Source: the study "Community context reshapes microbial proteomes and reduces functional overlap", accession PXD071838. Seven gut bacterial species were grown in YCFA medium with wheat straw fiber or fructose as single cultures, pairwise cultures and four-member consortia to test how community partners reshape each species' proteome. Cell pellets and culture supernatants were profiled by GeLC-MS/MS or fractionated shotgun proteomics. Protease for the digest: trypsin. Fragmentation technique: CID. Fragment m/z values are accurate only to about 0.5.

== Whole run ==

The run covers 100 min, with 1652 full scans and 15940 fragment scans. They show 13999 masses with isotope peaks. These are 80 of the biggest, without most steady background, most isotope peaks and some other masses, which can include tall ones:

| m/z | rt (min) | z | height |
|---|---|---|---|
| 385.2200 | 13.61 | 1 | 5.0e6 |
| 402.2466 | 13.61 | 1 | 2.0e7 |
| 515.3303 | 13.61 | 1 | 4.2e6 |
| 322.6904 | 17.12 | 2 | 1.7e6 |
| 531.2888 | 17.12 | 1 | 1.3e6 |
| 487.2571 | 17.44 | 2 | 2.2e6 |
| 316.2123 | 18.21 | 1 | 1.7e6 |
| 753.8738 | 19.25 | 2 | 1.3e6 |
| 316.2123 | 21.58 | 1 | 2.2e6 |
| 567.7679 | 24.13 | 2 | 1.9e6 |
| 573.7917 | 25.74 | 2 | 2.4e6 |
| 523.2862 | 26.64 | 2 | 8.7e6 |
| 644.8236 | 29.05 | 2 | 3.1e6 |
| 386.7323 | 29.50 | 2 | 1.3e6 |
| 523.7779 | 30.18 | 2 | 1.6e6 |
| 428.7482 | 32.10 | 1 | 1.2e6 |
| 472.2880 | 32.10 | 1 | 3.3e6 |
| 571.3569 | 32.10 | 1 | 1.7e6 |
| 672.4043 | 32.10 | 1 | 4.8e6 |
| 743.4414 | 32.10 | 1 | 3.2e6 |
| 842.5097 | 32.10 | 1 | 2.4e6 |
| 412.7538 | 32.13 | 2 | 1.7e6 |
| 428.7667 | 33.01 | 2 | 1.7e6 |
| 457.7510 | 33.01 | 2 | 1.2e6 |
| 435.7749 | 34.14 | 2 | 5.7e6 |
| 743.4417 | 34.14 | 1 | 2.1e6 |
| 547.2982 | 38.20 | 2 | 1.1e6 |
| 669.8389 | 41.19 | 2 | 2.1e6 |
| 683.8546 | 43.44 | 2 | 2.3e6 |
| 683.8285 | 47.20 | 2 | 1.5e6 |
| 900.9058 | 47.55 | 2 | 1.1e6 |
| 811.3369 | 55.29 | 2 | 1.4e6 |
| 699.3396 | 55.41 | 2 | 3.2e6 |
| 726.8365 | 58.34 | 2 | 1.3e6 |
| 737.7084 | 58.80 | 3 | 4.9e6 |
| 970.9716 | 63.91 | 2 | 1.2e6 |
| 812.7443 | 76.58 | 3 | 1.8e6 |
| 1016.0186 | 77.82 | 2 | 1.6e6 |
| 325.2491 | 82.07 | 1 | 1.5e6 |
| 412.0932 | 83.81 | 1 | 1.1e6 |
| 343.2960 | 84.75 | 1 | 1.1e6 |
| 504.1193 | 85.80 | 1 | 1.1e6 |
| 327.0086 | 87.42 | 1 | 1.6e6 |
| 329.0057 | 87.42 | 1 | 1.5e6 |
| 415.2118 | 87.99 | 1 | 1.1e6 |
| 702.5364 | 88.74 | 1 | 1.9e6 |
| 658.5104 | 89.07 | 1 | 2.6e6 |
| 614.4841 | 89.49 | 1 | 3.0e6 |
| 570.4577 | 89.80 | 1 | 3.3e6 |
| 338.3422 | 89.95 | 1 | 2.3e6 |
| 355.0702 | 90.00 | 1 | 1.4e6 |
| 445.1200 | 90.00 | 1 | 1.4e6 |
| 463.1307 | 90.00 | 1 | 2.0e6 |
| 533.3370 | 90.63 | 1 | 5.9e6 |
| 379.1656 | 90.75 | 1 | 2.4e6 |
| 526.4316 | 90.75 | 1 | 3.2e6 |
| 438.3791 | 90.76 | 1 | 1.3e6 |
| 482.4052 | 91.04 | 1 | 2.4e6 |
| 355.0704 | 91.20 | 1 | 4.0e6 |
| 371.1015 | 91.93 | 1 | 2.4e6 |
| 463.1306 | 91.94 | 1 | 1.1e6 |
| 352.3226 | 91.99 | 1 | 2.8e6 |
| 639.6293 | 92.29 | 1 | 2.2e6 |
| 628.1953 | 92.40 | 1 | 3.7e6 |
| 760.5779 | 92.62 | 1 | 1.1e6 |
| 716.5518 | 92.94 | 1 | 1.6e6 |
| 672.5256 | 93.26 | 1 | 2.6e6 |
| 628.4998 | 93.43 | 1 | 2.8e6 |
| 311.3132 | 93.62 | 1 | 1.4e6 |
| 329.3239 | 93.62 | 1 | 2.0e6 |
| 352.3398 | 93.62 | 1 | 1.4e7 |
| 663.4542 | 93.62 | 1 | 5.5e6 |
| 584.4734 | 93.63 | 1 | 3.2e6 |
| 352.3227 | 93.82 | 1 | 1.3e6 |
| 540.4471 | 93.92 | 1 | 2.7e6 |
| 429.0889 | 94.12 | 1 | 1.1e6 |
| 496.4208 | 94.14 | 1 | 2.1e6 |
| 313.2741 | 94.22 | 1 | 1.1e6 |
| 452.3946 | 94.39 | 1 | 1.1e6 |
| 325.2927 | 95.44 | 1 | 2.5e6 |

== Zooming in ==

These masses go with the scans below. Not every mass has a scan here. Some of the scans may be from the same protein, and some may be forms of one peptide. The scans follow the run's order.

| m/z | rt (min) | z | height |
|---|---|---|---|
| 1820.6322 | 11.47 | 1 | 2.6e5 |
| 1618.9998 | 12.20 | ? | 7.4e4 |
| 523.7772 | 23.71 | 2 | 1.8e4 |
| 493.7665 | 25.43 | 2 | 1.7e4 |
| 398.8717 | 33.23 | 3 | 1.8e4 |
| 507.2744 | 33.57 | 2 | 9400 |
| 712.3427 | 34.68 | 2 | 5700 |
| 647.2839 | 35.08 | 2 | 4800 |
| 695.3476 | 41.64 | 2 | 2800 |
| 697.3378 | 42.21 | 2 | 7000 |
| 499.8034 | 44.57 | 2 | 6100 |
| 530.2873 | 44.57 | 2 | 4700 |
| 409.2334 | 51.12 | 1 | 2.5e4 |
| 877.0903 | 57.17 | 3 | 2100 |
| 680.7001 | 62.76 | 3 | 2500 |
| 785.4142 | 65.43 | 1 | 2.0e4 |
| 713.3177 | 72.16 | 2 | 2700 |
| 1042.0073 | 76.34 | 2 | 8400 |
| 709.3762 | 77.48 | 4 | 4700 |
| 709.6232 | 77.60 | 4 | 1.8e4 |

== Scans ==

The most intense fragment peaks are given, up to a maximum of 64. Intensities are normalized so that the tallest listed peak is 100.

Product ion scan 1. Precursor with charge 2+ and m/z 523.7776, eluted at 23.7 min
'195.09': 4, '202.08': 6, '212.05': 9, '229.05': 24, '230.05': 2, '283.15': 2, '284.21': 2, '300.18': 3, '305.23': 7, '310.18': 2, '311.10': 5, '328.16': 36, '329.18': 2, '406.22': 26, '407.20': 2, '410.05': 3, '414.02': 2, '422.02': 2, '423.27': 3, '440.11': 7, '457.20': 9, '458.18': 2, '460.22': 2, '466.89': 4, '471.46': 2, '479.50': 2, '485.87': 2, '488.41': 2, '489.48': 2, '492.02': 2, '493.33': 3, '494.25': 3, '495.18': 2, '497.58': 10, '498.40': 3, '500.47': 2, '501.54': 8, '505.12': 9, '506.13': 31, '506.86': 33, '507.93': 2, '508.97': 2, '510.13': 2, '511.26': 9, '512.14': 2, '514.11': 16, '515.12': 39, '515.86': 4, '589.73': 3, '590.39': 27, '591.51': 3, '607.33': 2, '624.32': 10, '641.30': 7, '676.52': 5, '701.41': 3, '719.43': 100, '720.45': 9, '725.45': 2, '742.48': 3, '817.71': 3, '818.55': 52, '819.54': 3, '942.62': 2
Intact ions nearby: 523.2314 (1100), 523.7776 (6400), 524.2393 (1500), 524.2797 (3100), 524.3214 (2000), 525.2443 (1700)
Top candidate: NNVEAITTGK (confidence 99%)
From: CoA-substrate-specific enzyme activase, putative (SAMN02745229_01675, A0A1M5YTH3, Butyrivibrio fibrisolvens)
Peaks accounted for: 305.23 [y3 +TGK]; 406.22 [y4 +T]; 590.39 [y6 +AI]; 719.43 [y7 +E]; 818.55 [y8 +V]; 466.89 [y9²⁺ +N]; 229.05 [b2 +NN]; 328.16 [b3 +V]; 457.20 [b4 +E]; 641.30 [b6 +AI]; 742.48 [b7 +T]; 701.41 [y7-H2O]; 212.05 [b2-NH3]; 310.18 [b3-H2O]; 311.10 [b3-NH3]; 440.11 [b4-NH3]; 511.26 [b5-NH3]; 624.32 [b6-NH3]; 300.18 [a3]; 515.12 [parent-H2O²⁺]; 407.20 [y4+i]; 458.18 [b4+i]; 512.14 [b5-NH3+i]; 591.51 [y6+i]; 720.45 [y7+i]; 819.54 [y8+i]

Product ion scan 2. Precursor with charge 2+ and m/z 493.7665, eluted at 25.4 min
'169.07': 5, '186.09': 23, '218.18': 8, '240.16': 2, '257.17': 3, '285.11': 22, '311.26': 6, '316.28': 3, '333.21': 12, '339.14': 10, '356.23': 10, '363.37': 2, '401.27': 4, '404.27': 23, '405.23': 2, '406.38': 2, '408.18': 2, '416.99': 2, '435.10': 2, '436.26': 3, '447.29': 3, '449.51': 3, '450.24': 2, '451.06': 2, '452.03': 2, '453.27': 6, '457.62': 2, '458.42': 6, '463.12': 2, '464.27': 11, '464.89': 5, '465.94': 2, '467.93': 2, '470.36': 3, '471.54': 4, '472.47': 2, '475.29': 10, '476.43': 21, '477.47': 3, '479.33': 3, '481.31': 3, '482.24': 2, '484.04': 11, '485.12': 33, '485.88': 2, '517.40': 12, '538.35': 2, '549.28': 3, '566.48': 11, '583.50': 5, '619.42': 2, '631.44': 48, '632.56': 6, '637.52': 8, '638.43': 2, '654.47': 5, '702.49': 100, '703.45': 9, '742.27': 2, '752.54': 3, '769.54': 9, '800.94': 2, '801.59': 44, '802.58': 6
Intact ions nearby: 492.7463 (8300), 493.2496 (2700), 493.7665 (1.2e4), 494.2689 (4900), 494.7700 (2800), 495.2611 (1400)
Top candidate: ANVANIADAK (confidence 99%)
From: Electron transfer flavoprotein alpha subunit (SAMN02745229_03518, A0A1M6DFY9, Butyrivibrio fibrisolvens)
Peaks accounted for: 218.18 [y2 +AK]; 333.21 [y3 +D]; 404.27 [y4 +A]; 517.40 [y5 +I]; 631.44 [y6 +N]; 702.49 [y7 +A]; 801.59 [y8 +V]; 401.27 [y8²⁺]; 458.42 [y9²⁺ +N]; 186.09 [b2 +AN]; 285.11 [b3 +V]; 356.23 [b4 +A]; 470.36 [b5 +N]; 583.50 [b6 +I]; 654.47 [b7 +A]; 769.54 [b8 +D]; 169.07 [b2-NH3]; 339.14 [b4-NH3]; 453.27 [b5-NH3]; 257.17 [a3]; 485.12 [parent-H2O²⁺]; 405.23 [y4+i]; 632.56 [y6+i]; 703.45 [y7+i]; 802.58 [y8+i]

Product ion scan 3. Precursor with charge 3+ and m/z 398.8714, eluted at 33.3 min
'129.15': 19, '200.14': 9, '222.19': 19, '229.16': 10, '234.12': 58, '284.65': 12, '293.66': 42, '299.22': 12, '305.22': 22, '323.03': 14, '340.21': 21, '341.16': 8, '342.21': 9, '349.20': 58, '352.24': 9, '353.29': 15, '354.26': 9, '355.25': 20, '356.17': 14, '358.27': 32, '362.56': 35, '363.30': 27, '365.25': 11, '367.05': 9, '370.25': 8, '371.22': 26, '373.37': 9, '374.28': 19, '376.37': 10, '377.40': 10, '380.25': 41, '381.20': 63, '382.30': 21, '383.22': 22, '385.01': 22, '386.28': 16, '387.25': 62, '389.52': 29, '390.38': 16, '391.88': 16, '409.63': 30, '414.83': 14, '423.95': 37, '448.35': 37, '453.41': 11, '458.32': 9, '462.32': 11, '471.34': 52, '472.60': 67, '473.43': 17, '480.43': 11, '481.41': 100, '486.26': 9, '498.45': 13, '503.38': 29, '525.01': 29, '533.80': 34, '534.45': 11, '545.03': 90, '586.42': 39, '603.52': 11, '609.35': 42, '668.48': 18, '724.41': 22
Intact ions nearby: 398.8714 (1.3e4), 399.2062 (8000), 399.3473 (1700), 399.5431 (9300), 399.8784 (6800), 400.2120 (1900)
Top candidate: NVGSIDVFSEK (confidence 75%)
From: Uncharacterized protein (SAMN04488494_0580, A0A1M7CZV1, Xylanibacter ruminicola), if the peptide is right
Peaks accounted for: 363.30 [y3 +SEK]; 609.35 [y5 +VF]; 305.22 [y5²⁺]; 724.41 [y6 +D]; 362.56 [y6²⁺]; 358.27 [b4]; 471.34 [b5 +I]; 586.42 [b6 +D]; 293.66 [b6²⁺]; 525.01 [b10²⁺]; 129.15 [y1-H2O]; 340.21 [b4-H2O]

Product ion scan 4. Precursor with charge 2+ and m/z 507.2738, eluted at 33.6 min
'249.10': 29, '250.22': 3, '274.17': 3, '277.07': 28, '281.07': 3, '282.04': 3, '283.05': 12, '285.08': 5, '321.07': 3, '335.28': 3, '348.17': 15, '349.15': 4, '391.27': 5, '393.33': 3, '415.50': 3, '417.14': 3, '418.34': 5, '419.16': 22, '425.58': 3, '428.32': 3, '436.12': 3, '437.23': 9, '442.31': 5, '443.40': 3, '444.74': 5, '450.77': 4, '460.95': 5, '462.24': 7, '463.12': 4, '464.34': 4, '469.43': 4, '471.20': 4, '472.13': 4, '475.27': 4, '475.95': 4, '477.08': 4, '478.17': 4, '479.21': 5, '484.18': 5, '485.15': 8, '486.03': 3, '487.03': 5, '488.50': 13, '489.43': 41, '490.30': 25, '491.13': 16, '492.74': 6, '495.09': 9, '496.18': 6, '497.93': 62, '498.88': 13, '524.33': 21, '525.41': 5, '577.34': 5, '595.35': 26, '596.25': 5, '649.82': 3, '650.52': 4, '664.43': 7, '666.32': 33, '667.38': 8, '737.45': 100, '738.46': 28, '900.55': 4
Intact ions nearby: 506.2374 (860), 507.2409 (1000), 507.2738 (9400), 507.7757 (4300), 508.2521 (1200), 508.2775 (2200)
Top candidate: LYAAASYVR (confidence 99%)
From: CoA-substrate-specific enzyme activase, putative (SAMN02745229_01675, A0A1M5YTH3, Butyrivibrio fibrisolvens)
Peaks accounted for: 274.17 [y2 +VR]; 437.23 [y3 +Y]; 524.33 [y4 +S]; 595.35 [y5 +A]; 666.32 [y6 +A]; 737.45 [y7 +A]; 277.07 [b2 +LY]; 348.17 [b3 +A]; 419.16 [b4 +A]; 490.30 [b5 +A]; 249.10 [a2]; 462.24 [a5]; 497.93 [parent-H2O²⁺]; 525.41 [y4+i]; 596.25 [y5+i]; 667.38 [y6+i]; 738.46 [y7+i]

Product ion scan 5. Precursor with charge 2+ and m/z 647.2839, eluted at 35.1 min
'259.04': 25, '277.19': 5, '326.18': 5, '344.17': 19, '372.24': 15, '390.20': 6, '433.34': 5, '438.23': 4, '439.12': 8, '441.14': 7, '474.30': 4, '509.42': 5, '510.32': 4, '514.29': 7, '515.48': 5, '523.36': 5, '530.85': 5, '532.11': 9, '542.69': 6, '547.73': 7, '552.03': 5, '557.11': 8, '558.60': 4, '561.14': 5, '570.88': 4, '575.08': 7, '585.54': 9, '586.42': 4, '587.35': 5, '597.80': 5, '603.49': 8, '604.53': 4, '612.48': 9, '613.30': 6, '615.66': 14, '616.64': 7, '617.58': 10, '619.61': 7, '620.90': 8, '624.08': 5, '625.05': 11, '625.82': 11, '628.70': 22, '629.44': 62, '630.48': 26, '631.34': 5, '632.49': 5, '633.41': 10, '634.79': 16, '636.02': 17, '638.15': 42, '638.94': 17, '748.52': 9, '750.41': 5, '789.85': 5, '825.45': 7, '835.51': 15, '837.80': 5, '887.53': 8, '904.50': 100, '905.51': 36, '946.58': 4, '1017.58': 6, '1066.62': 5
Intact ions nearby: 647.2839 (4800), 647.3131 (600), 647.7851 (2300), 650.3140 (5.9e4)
Top candidate: no reliable match

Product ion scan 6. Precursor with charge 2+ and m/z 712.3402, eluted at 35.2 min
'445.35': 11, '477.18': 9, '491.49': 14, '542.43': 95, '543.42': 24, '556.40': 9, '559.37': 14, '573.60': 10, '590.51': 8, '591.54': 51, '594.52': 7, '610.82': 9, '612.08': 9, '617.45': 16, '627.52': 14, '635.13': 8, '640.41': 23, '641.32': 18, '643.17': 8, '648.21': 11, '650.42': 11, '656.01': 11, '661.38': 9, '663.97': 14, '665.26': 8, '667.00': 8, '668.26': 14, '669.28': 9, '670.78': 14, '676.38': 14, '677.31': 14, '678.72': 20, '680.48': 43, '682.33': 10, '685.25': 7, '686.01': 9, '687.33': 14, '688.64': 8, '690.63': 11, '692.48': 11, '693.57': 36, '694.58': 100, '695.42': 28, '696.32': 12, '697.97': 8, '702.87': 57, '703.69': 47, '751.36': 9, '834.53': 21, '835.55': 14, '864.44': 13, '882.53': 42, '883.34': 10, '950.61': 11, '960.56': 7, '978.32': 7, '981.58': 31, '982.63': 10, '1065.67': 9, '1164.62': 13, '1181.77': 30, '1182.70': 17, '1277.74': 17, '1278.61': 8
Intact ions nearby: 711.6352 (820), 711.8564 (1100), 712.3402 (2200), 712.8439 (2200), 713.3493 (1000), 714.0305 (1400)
Top candidate: IEAEM(ox)EYPGQIK (confidence 99%)
From: Ribonuclease Y (rny, A0A1M5SRB0, Butyrivibrio fibrisolvens)
Peaks accounted for: 445.35 [y4]; 542.43 [y5 +P]; 834.53 [y7 +EY]; 981.58 [y8 +M(ox)]; 491.49 [y8²⁺]; 1181.77 [y10 +AE]; 591.54 [y10²⁺]; 656.01 [y11²⁺ +E]; 590.51 [b5]; 882.53 [b7 +EY]; 1164.62 [b10 +PGQ]; 1277.74 [b11 +I]; 864.44 [b7-H2O]; 702.87 [parent-H2O²⁺]; 543.42 [y5+i]; 835.55 [y7+i]; 883.34 [b7+i]; 982.63 [y8+i]; 1182.70 [y10+i]; 1278.61 [b11+i]

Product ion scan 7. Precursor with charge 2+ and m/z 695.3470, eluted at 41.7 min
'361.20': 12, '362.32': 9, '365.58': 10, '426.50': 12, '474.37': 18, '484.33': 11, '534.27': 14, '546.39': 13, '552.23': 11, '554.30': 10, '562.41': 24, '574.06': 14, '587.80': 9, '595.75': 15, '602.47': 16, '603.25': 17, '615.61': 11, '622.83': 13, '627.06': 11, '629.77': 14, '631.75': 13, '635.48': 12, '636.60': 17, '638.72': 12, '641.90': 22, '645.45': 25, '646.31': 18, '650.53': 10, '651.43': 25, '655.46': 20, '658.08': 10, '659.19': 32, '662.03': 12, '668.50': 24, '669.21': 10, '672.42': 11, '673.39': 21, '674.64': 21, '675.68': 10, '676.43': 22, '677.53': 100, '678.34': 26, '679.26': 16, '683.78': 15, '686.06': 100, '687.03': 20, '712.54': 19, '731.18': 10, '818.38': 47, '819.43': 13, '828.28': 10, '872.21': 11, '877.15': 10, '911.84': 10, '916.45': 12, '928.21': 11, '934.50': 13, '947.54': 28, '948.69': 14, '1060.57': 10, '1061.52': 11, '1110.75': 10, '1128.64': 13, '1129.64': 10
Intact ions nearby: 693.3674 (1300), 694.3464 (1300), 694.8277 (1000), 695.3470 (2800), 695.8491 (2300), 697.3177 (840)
Top candidate: EAELESEGALVSR (confidence 99%)
From: 4-methyl-5(B-hydroxyethyl)-thiazole monophosphate biosynthesis (SAMN02745229_01015, A0A1M5WDL4, Butyrivibrio fibrisolvens)
Peaks accounted for: 361.20 [y3 +VSR]; 474.37 [y4 +L]; 602.47 [y6 +GA]; 818.38 [y8 +SE]; 947.54 [y9 +E]; 1060.57 [y10 +L]; 659.19 [b6]; 916.45 [b9 +EGA]; 1128.64 [b11 +LV]; 554.30 [b5-H2O]; 686.06 [parent-H2O²⁺]; 819.43 [y8+i]; 948.69 [y9+i]; 1129.64 [b11+i]

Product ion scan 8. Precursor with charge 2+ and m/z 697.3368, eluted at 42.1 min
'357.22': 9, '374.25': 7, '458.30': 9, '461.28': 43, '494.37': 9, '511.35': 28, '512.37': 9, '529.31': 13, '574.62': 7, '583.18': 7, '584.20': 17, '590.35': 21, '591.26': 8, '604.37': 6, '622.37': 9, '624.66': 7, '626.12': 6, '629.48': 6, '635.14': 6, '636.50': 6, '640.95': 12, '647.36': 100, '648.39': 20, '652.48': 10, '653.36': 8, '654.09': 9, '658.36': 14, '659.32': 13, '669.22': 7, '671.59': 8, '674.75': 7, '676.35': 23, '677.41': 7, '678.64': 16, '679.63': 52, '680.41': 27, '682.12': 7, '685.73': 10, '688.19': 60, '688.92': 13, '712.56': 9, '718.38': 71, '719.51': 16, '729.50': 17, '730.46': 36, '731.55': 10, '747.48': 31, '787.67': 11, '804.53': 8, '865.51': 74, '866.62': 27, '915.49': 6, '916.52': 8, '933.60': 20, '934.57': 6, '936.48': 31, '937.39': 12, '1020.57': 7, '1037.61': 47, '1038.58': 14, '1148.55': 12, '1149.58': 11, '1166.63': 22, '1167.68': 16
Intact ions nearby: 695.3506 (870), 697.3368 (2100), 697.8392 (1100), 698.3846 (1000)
Top candidate: NLETAFAGESQAR (confidence 99%)
From: Rubrerythrin (SAMN02745229_01970, A0A1M5Z3B4, Butyrivibrio fibrisolvens)
Peaks accounted for: 374.25 [y3 +QAR]; 461.28 [y4 +S]; 590.35 [y5 +E]; 647.36 [y6 +G]; 718.38 [y7 +A]; 865.51 [y8 +F]; 936.48 [y9 +A]; 1037.61 [y10 +T]; 1166.63 [y11 +E]; 357.22 [b3 +NLE]; 458.30 [b4 +T]; 529.31 [b5 +A]; 676.35 [b6 +F]; 747.48 [b7 +A]; 804.53 [b8 +G]; 933.60 [b9 +E]; 1148.55 [b11 +SQ]; 629.48 [y6-H2O]; 511.35 [b5-H2O]; 658.36 [b6-H2O]; 729.50 [b7-H2O]; 915.49 [b9-H2O]; 916.52 [b9-NH3]; 688.19 [parent-H2O²⁺]; 591.26 [y5+i]; 648.39 [y6+i]; 677.41 [b6+i]; 719.51 [y7+i]; 866.62 [y8+i]; 934.57 [b9+i]; 937.39 [y9+i]; 1038.58 [y10+i]; 1167.68 [y11+i]

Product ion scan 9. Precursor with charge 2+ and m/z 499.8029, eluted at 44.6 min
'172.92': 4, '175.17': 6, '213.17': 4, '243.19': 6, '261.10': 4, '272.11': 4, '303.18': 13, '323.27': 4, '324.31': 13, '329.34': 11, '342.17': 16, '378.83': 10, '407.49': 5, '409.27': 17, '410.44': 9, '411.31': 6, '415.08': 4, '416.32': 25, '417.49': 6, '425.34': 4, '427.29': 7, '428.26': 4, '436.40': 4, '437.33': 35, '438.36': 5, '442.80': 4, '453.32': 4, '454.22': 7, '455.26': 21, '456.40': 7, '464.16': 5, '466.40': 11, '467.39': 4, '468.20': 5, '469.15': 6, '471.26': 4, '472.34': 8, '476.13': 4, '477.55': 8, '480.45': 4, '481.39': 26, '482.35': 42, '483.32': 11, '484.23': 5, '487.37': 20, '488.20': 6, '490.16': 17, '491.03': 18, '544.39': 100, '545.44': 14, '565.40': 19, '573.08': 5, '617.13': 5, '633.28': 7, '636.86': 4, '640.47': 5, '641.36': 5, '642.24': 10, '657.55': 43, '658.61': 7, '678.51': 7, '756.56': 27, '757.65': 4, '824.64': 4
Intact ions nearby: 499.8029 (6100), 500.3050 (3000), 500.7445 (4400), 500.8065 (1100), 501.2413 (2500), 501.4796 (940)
Top candidate: EIVIGAIQR (confidence 99%)
From: Ribonuclease Y (rny, A0A1M5SRB0, Butyrivibrio fibrisolvens)
Peaks accounted for: 175.17 [y1 +R]; 303.18 [y2 +Q]; 416.32 [y3 +I]; 487.37 [y4 +A]; 544.39 [y5 +G]; 657.55 [y6 +I]; 329.34 [y6²⁺]; 756.56 [y7 +V]; 378.83 [y7²⁺]; 243.19 [b2 +EI]; 342.17 [b3 +V]; 455.26 [b4 +I]; 824.64 [b8]; 640.47 [y6-NH3]; 324.31 [b3-H2O]; 437.33 [b4-H2O]; 565.40 [b6-H2O]; 678.51 [b7-H2O]; 491.03 [parent-H2O²⁺]; 417.49 [y3+i]; 438.36 [b4-H2O+i]; 456.40 [b4+i]; 488.20 [y4+i]; 545.44 [y5+i]; 658.61 [y6+i]; 757.65 [y7+i]

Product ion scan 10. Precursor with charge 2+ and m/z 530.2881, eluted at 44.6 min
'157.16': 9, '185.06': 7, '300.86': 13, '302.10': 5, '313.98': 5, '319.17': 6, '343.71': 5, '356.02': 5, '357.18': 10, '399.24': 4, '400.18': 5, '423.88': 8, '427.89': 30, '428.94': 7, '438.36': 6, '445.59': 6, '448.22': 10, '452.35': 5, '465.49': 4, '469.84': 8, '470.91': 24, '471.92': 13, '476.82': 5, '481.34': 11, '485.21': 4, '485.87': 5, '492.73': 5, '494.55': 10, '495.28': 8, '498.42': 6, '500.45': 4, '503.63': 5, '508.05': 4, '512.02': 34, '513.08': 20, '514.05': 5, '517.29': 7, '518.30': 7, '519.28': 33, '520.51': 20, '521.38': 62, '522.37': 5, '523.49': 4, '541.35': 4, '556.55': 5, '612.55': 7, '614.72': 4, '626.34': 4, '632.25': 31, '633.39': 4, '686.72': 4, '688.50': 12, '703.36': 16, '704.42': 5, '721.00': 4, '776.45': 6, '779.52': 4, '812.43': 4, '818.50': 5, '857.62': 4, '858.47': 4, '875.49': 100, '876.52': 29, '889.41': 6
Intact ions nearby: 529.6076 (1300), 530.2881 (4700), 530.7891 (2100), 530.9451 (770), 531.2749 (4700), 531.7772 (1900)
Top candidate: AIGDAIAEATK (confidence 99%)
From: Phosphoglycerate kinase (pgk, A0A9D5S9P2, Xylanibacter ruminicola)
Peaks accounted for: 319.17 [y3 +ATK]; 448.22 [y4 +E]; 519.28 [y5 +A]; 632.25 [y6 +I]; 703.36 [y7 +A]; 818.50 [y8 +D]; 875.49 [y9 +G]; 185.06 [b2 +AI]; 357.18 [b4 +GD]; 541.35 [b6 +AI]; 812.43 [b9 +AEA]; 858.47 [y9-NH3]; 157.16 [a2]; 400.18 [a5]; 521.38 [parent-H2O²⁺]; 633.39 [y6+i]; 704.42 [y7+i]; 876.52 [y9+i]

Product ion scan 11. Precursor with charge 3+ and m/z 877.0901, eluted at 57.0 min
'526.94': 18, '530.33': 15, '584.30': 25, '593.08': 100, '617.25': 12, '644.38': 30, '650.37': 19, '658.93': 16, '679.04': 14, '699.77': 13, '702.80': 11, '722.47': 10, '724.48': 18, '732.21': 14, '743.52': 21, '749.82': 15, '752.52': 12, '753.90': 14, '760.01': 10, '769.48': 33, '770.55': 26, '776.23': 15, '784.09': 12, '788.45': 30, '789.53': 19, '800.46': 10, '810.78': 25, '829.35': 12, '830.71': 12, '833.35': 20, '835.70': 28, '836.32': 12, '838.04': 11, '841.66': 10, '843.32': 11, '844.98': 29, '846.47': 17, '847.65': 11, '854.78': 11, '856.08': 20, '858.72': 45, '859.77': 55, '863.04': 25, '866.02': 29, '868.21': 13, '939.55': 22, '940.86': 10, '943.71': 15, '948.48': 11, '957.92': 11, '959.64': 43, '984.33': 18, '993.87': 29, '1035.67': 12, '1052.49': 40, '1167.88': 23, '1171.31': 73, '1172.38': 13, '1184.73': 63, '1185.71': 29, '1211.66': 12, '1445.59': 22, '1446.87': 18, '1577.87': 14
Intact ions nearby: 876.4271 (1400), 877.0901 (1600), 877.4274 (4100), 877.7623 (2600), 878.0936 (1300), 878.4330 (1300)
Top candidate: HYPGSNIVAIDYDPGASEVNQLNR (confidence 99%)
From: CoA-substrate-specific enzyme activase, putative (SAMN02745229_01675, A0A1M5YTH3, Butyrivibrio fibrisolvens)
Peaks accounted for: 530.33 [y4]; 644.38 [y5 +N]; 743.52 [y6 +V]; 959.64 [y8 +SE]; 1184.73 [y11 +PGA]; 593.08 [y11²⁺]; 650.37 [y12²⁺ +D]; 732.21 [y13²⁺ +Y]; 1577.87 [y14 +D]; 769.48 [b7]; 939.55 [b9 +VA]; 1052.49 [b10 +I]; 526.94 [b10²⁺]; 800.46 [b15²⁺]; 836.32 [b16²⁺ +A]; 993.87 [b19²⁺ +SEV]; 1171.31 [b22²⁺ +NQL]; 752.52 [b7-NH3]; 1035.67 [b10-NH3 or y19-H2O²⁺]; 1185.71 [y11+i]

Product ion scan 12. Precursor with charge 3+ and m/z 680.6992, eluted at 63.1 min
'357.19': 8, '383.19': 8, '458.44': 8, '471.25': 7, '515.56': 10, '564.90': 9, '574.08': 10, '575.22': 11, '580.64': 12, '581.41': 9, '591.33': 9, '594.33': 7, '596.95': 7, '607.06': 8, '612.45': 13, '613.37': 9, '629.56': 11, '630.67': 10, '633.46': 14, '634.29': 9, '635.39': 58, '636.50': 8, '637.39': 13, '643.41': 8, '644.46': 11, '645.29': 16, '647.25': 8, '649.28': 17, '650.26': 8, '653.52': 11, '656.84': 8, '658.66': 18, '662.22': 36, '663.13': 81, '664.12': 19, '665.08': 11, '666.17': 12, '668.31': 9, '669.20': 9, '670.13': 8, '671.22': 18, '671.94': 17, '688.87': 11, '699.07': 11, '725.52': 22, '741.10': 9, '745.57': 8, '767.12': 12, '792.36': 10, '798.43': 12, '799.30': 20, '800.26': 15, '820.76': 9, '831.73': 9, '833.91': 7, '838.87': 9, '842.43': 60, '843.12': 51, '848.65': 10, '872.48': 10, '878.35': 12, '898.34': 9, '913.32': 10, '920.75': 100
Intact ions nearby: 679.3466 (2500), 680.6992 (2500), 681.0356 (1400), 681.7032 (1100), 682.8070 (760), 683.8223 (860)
Top candidate: SLGVSFAALHEQGIDAVVAR (confidence 99%)
From: Acyl-CoA thioester hydrolase (PRMUPPPA20_29090, A0A1H3YI38, Xylanibacter ruminicola)
Peaks accounted for: 842.43 [y16²⁺]; 920.75 [y18²⁺ +GV]; 357.19 [b4]; 591.33 [b6 +SF]; 662.22 [b7 +A]; 649.28 [b13²⁺]; 848.65 [b17²⁺]; 725.52 [y14²⁺ or y7-H2O]; 799.30 [y15²⁺ or b16²⁺]

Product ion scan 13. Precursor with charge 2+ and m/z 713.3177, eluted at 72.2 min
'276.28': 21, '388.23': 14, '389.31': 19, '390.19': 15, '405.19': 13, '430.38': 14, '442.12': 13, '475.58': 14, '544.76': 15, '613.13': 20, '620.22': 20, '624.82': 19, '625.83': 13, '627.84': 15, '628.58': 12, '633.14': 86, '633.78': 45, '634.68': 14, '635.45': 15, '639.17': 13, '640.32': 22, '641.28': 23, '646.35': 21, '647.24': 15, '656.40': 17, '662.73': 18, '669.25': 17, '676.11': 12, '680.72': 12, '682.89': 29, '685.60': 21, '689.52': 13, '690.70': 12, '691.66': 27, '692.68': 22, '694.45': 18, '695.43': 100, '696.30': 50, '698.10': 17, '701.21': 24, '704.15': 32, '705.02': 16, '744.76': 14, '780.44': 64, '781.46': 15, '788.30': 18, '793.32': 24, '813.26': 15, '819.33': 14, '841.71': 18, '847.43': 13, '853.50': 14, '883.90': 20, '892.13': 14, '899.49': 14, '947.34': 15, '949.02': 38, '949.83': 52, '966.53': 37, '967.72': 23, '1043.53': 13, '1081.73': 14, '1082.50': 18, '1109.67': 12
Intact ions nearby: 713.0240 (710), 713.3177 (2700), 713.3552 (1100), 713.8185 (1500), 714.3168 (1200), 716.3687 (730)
Top candidate: AGDTDWFDEITR (confidence 99%)
From: TonB-linked outer membrane protein, SusC/RagA family (SAMN04488494_1947, A0A1M7IPS1, Xylanibacter ruminicola)
Peaks accounted for: 276.28 [y2 +TR]; 389.31 [y3 +I]; 780.44 [y6 +FDE]; 966.53 [y7 +W]; 646.35 [b6]; 793.32 [b7 +F]; 442.12 [b5-H2O]; 704.15 [parent-H2O²⁺]; 781.46 [y6+i]; 967.72 [y7+i]

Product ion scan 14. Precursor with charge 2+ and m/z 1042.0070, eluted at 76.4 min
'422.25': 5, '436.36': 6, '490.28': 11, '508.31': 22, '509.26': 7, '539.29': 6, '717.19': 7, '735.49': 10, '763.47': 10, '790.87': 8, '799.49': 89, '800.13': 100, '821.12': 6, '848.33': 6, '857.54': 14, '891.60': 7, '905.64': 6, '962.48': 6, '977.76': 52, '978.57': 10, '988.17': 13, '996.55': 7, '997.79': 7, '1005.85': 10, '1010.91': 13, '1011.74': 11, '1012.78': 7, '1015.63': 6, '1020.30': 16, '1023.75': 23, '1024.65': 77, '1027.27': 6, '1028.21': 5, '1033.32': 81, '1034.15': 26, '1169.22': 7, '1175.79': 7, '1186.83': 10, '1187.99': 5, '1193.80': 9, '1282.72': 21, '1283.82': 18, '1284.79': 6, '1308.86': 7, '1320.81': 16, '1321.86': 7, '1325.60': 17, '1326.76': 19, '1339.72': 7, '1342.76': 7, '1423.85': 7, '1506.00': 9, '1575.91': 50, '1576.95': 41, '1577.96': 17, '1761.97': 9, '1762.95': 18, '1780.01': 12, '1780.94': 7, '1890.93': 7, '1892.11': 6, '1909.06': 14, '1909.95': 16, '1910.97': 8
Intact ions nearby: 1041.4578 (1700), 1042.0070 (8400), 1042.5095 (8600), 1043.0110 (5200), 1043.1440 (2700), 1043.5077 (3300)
Top candidate: no peptide assigned

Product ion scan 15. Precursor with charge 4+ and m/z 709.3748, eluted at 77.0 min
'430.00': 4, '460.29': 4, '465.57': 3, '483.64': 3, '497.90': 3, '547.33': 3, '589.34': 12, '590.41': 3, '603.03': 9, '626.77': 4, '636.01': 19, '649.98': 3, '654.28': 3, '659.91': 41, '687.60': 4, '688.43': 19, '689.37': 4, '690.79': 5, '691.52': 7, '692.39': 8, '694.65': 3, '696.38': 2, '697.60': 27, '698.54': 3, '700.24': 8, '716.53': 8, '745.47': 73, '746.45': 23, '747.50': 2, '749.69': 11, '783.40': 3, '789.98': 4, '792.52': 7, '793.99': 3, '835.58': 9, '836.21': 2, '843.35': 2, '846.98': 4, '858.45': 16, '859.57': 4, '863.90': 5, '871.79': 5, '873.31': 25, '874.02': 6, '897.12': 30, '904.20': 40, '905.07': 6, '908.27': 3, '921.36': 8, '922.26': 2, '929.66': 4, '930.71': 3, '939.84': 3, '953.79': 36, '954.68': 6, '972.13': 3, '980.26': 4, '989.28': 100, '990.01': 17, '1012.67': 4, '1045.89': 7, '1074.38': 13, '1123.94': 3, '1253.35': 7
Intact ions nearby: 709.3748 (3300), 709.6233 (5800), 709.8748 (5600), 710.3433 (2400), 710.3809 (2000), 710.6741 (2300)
Top candidate: AHNGEIGDSIVELDKLDVALGVEELAK (confidence 99%)
From: Phosphoglycerate kinase (pgk, A0A9D5S9P2, Xylanibacter ruminicola)
Peaks accounted for: 460.29 [y4]; 589.34 [y5 +E]; 688.43 [y6 +V]; 745.47 [y7 +G]; 858.45 [y8 +L]; 929.66 [y9 +A]; 921.36 [y17²⁺]; 789.98 [b15²⁺]; 904.20 [b17²⁺ +LD]; 953.79 [b18²⁺ +V]; 636.01 [b18³⁺]; 989.28 [b19²⁺ +A]; 697.60 [b20³⁺ +L]; 1074.38 [b21²⁺ +G]; 716.53 [b21³⁺]; 749.69 [b22³⁺ +V]; 835.58 [b24³⁺ +EE]; 873.31 [b25³⁺ +L]; 897.12 [b26³⁺ +A]; 603.03 [b17³⁺ or b12-H2O²⁺]; 590.41 [y5+i]; 689.37 [y6+i]; 746.45 [y7+i]; 859.57 [y8+i]; 930.71 [y9+i]

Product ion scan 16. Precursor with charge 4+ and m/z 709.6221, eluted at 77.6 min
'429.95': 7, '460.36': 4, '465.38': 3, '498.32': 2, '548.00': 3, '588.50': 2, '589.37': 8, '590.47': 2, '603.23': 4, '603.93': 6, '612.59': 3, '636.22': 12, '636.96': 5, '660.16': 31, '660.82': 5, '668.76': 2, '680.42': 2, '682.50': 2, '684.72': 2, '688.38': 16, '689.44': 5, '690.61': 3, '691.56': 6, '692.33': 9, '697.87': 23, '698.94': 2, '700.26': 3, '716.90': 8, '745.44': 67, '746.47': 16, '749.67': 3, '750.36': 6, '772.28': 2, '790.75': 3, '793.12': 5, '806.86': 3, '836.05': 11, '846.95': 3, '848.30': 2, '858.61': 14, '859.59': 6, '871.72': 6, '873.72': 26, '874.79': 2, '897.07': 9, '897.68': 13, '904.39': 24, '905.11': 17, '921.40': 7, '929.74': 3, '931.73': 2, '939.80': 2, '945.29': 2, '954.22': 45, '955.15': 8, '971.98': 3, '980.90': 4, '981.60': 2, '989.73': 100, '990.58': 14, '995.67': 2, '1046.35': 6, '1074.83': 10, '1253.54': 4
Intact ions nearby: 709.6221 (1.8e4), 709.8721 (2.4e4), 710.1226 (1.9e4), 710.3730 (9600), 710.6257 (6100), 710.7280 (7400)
Relative to scan 15, the neutral mass is about 0.99 Da heavier. The peaks in common include scan 15's b24³⁺, b25³⁺, y4, y5, y6, y7, y8 and y9.
Top candidate: AHN(deam)GEIGDSIVELDKLDVALGVEELAK (confidence 85%)
From: Phosphoglycerate kinase (pgk, A0A9D5S9P2, Xylanibacter ruminicola)
Peaks accounted for: 460.36 [y4]; 589.37 [y5 +E]; 688.38 [y6 +V]; 745.44 [y7 +G]; 858.61 [y8 +L]; 929.74 [y9 +A]; 871.72 [y16²⁺]; 680.42 [b7]; 995.67 [b10 +DSI]; 846.95 [b16²⁺]; 904.39 [b17²⁺ +D]; 954.22 [b18²⁺ +V]; 989.73 [b19²⁺ +A]; 697.87 [b20³⁺ +L]; 1074.83 [b21²⁺ +G]; 716.90 [b21³⁺]; 836.05 [b24³⁺ +VEE]; 873.72 [b25³⁺ +L]; 660.16 [b19³⁺ or b13-H2O²⁺]; 590.47 [y5+i]; 689.44 [y6+i]; 746.47 [y7+i]; 859.59 [y8+i]

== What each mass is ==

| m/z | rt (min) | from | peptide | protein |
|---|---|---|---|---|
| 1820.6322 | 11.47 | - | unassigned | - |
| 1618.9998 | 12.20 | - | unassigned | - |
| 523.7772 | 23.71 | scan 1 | NNVEAITTGK | CoA-substrate-specific enzyme activase, putative (A0A1M5YTH3) |
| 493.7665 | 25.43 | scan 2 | ANVANIADAK | Electron transfer flavoprotein alpha subunit (A0A1M6DFY9) |
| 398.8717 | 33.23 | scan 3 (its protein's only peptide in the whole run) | NVGSIDVFSEK (uncertain) | Uncharacterized protein (A0A1M7CZV1), if the peptide is right (rests on one peptide) |
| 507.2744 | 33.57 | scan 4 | LYAAASYVR | CoA-substrate-specific enzyme activase, putative (A0A1M5YTH3) |
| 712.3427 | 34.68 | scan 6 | IEAEM(ox)EYPGQIK | rny |
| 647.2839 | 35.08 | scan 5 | unassigned | - |
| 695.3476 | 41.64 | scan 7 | EAELESEGALVSR | 4-methyl-5(B-hydroxyethyl)-thiazole monophosphate biosynthesis (A0A1M5WDL4) |
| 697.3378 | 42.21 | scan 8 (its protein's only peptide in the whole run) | NLETAFAGESQAR | Rubrerythrin (A0A1M5Z3B4) (rests on one peptide) |
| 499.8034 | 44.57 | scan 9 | EIVIGAIQR | rny |
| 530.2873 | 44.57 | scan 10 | AIGDAIAEATK | pgk |
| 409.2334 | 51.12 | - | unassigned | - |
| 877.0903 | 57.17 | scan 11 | HYPGSNIVAIDYDPGASEVNQLNR | CoA-substrate-specific enzyme activase, putative (A0A1M5YTH3) |
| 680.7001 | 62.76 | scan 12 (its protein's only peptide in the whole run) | SLGVSFAALHEQGIDAVVAR | Acyl-CoA thioester hydrolase (A0A1H3YI38) (rests on one peptide) |
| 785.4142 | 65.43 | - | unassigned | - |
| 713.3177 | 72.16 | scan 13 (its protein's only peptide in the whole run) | AGDTDWFDEITR | TonB-linked outer membrane protein, SusC/RagA family (A0A1M7IPS1) (rests on one peptide) |
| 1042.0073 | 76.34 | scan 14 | unassigned | - |
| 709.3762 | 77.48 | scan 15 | AHNGEIGDSIVELDKLDVALGVEELAK | pgk |
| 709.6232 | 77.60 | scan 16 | AHN(deam)GEIGDSIVELDKLDVALGVEELAK | pgk |

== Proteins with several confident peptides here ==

- Scans 1, 4 and 11: 3 peptides of CoA-substrate-specific enzyme activase, putative (SAMN02745229_01675, A0A1M5YTH3, Butyrivibrio fibrisolvens). These scans cover residues 779-788, 913-921 and 1379-1402 of its 1432 residues.
- Scans 6 and 9: 2 peptides of Ribonuclease Y (rny, A0A1M5SRB0, Butyrivibrio fibrisolvens). These scans cover residues 191-199 and 494-505 of its 519 residues.
- Scans 10, 15 and 16: 2 peptides of Phosphoglycerate kinase (pgk, A0A9D5S9P2, Xylanibacter ruminicola). These scans cover residues 248-274 and 360-370 of its 423 residues.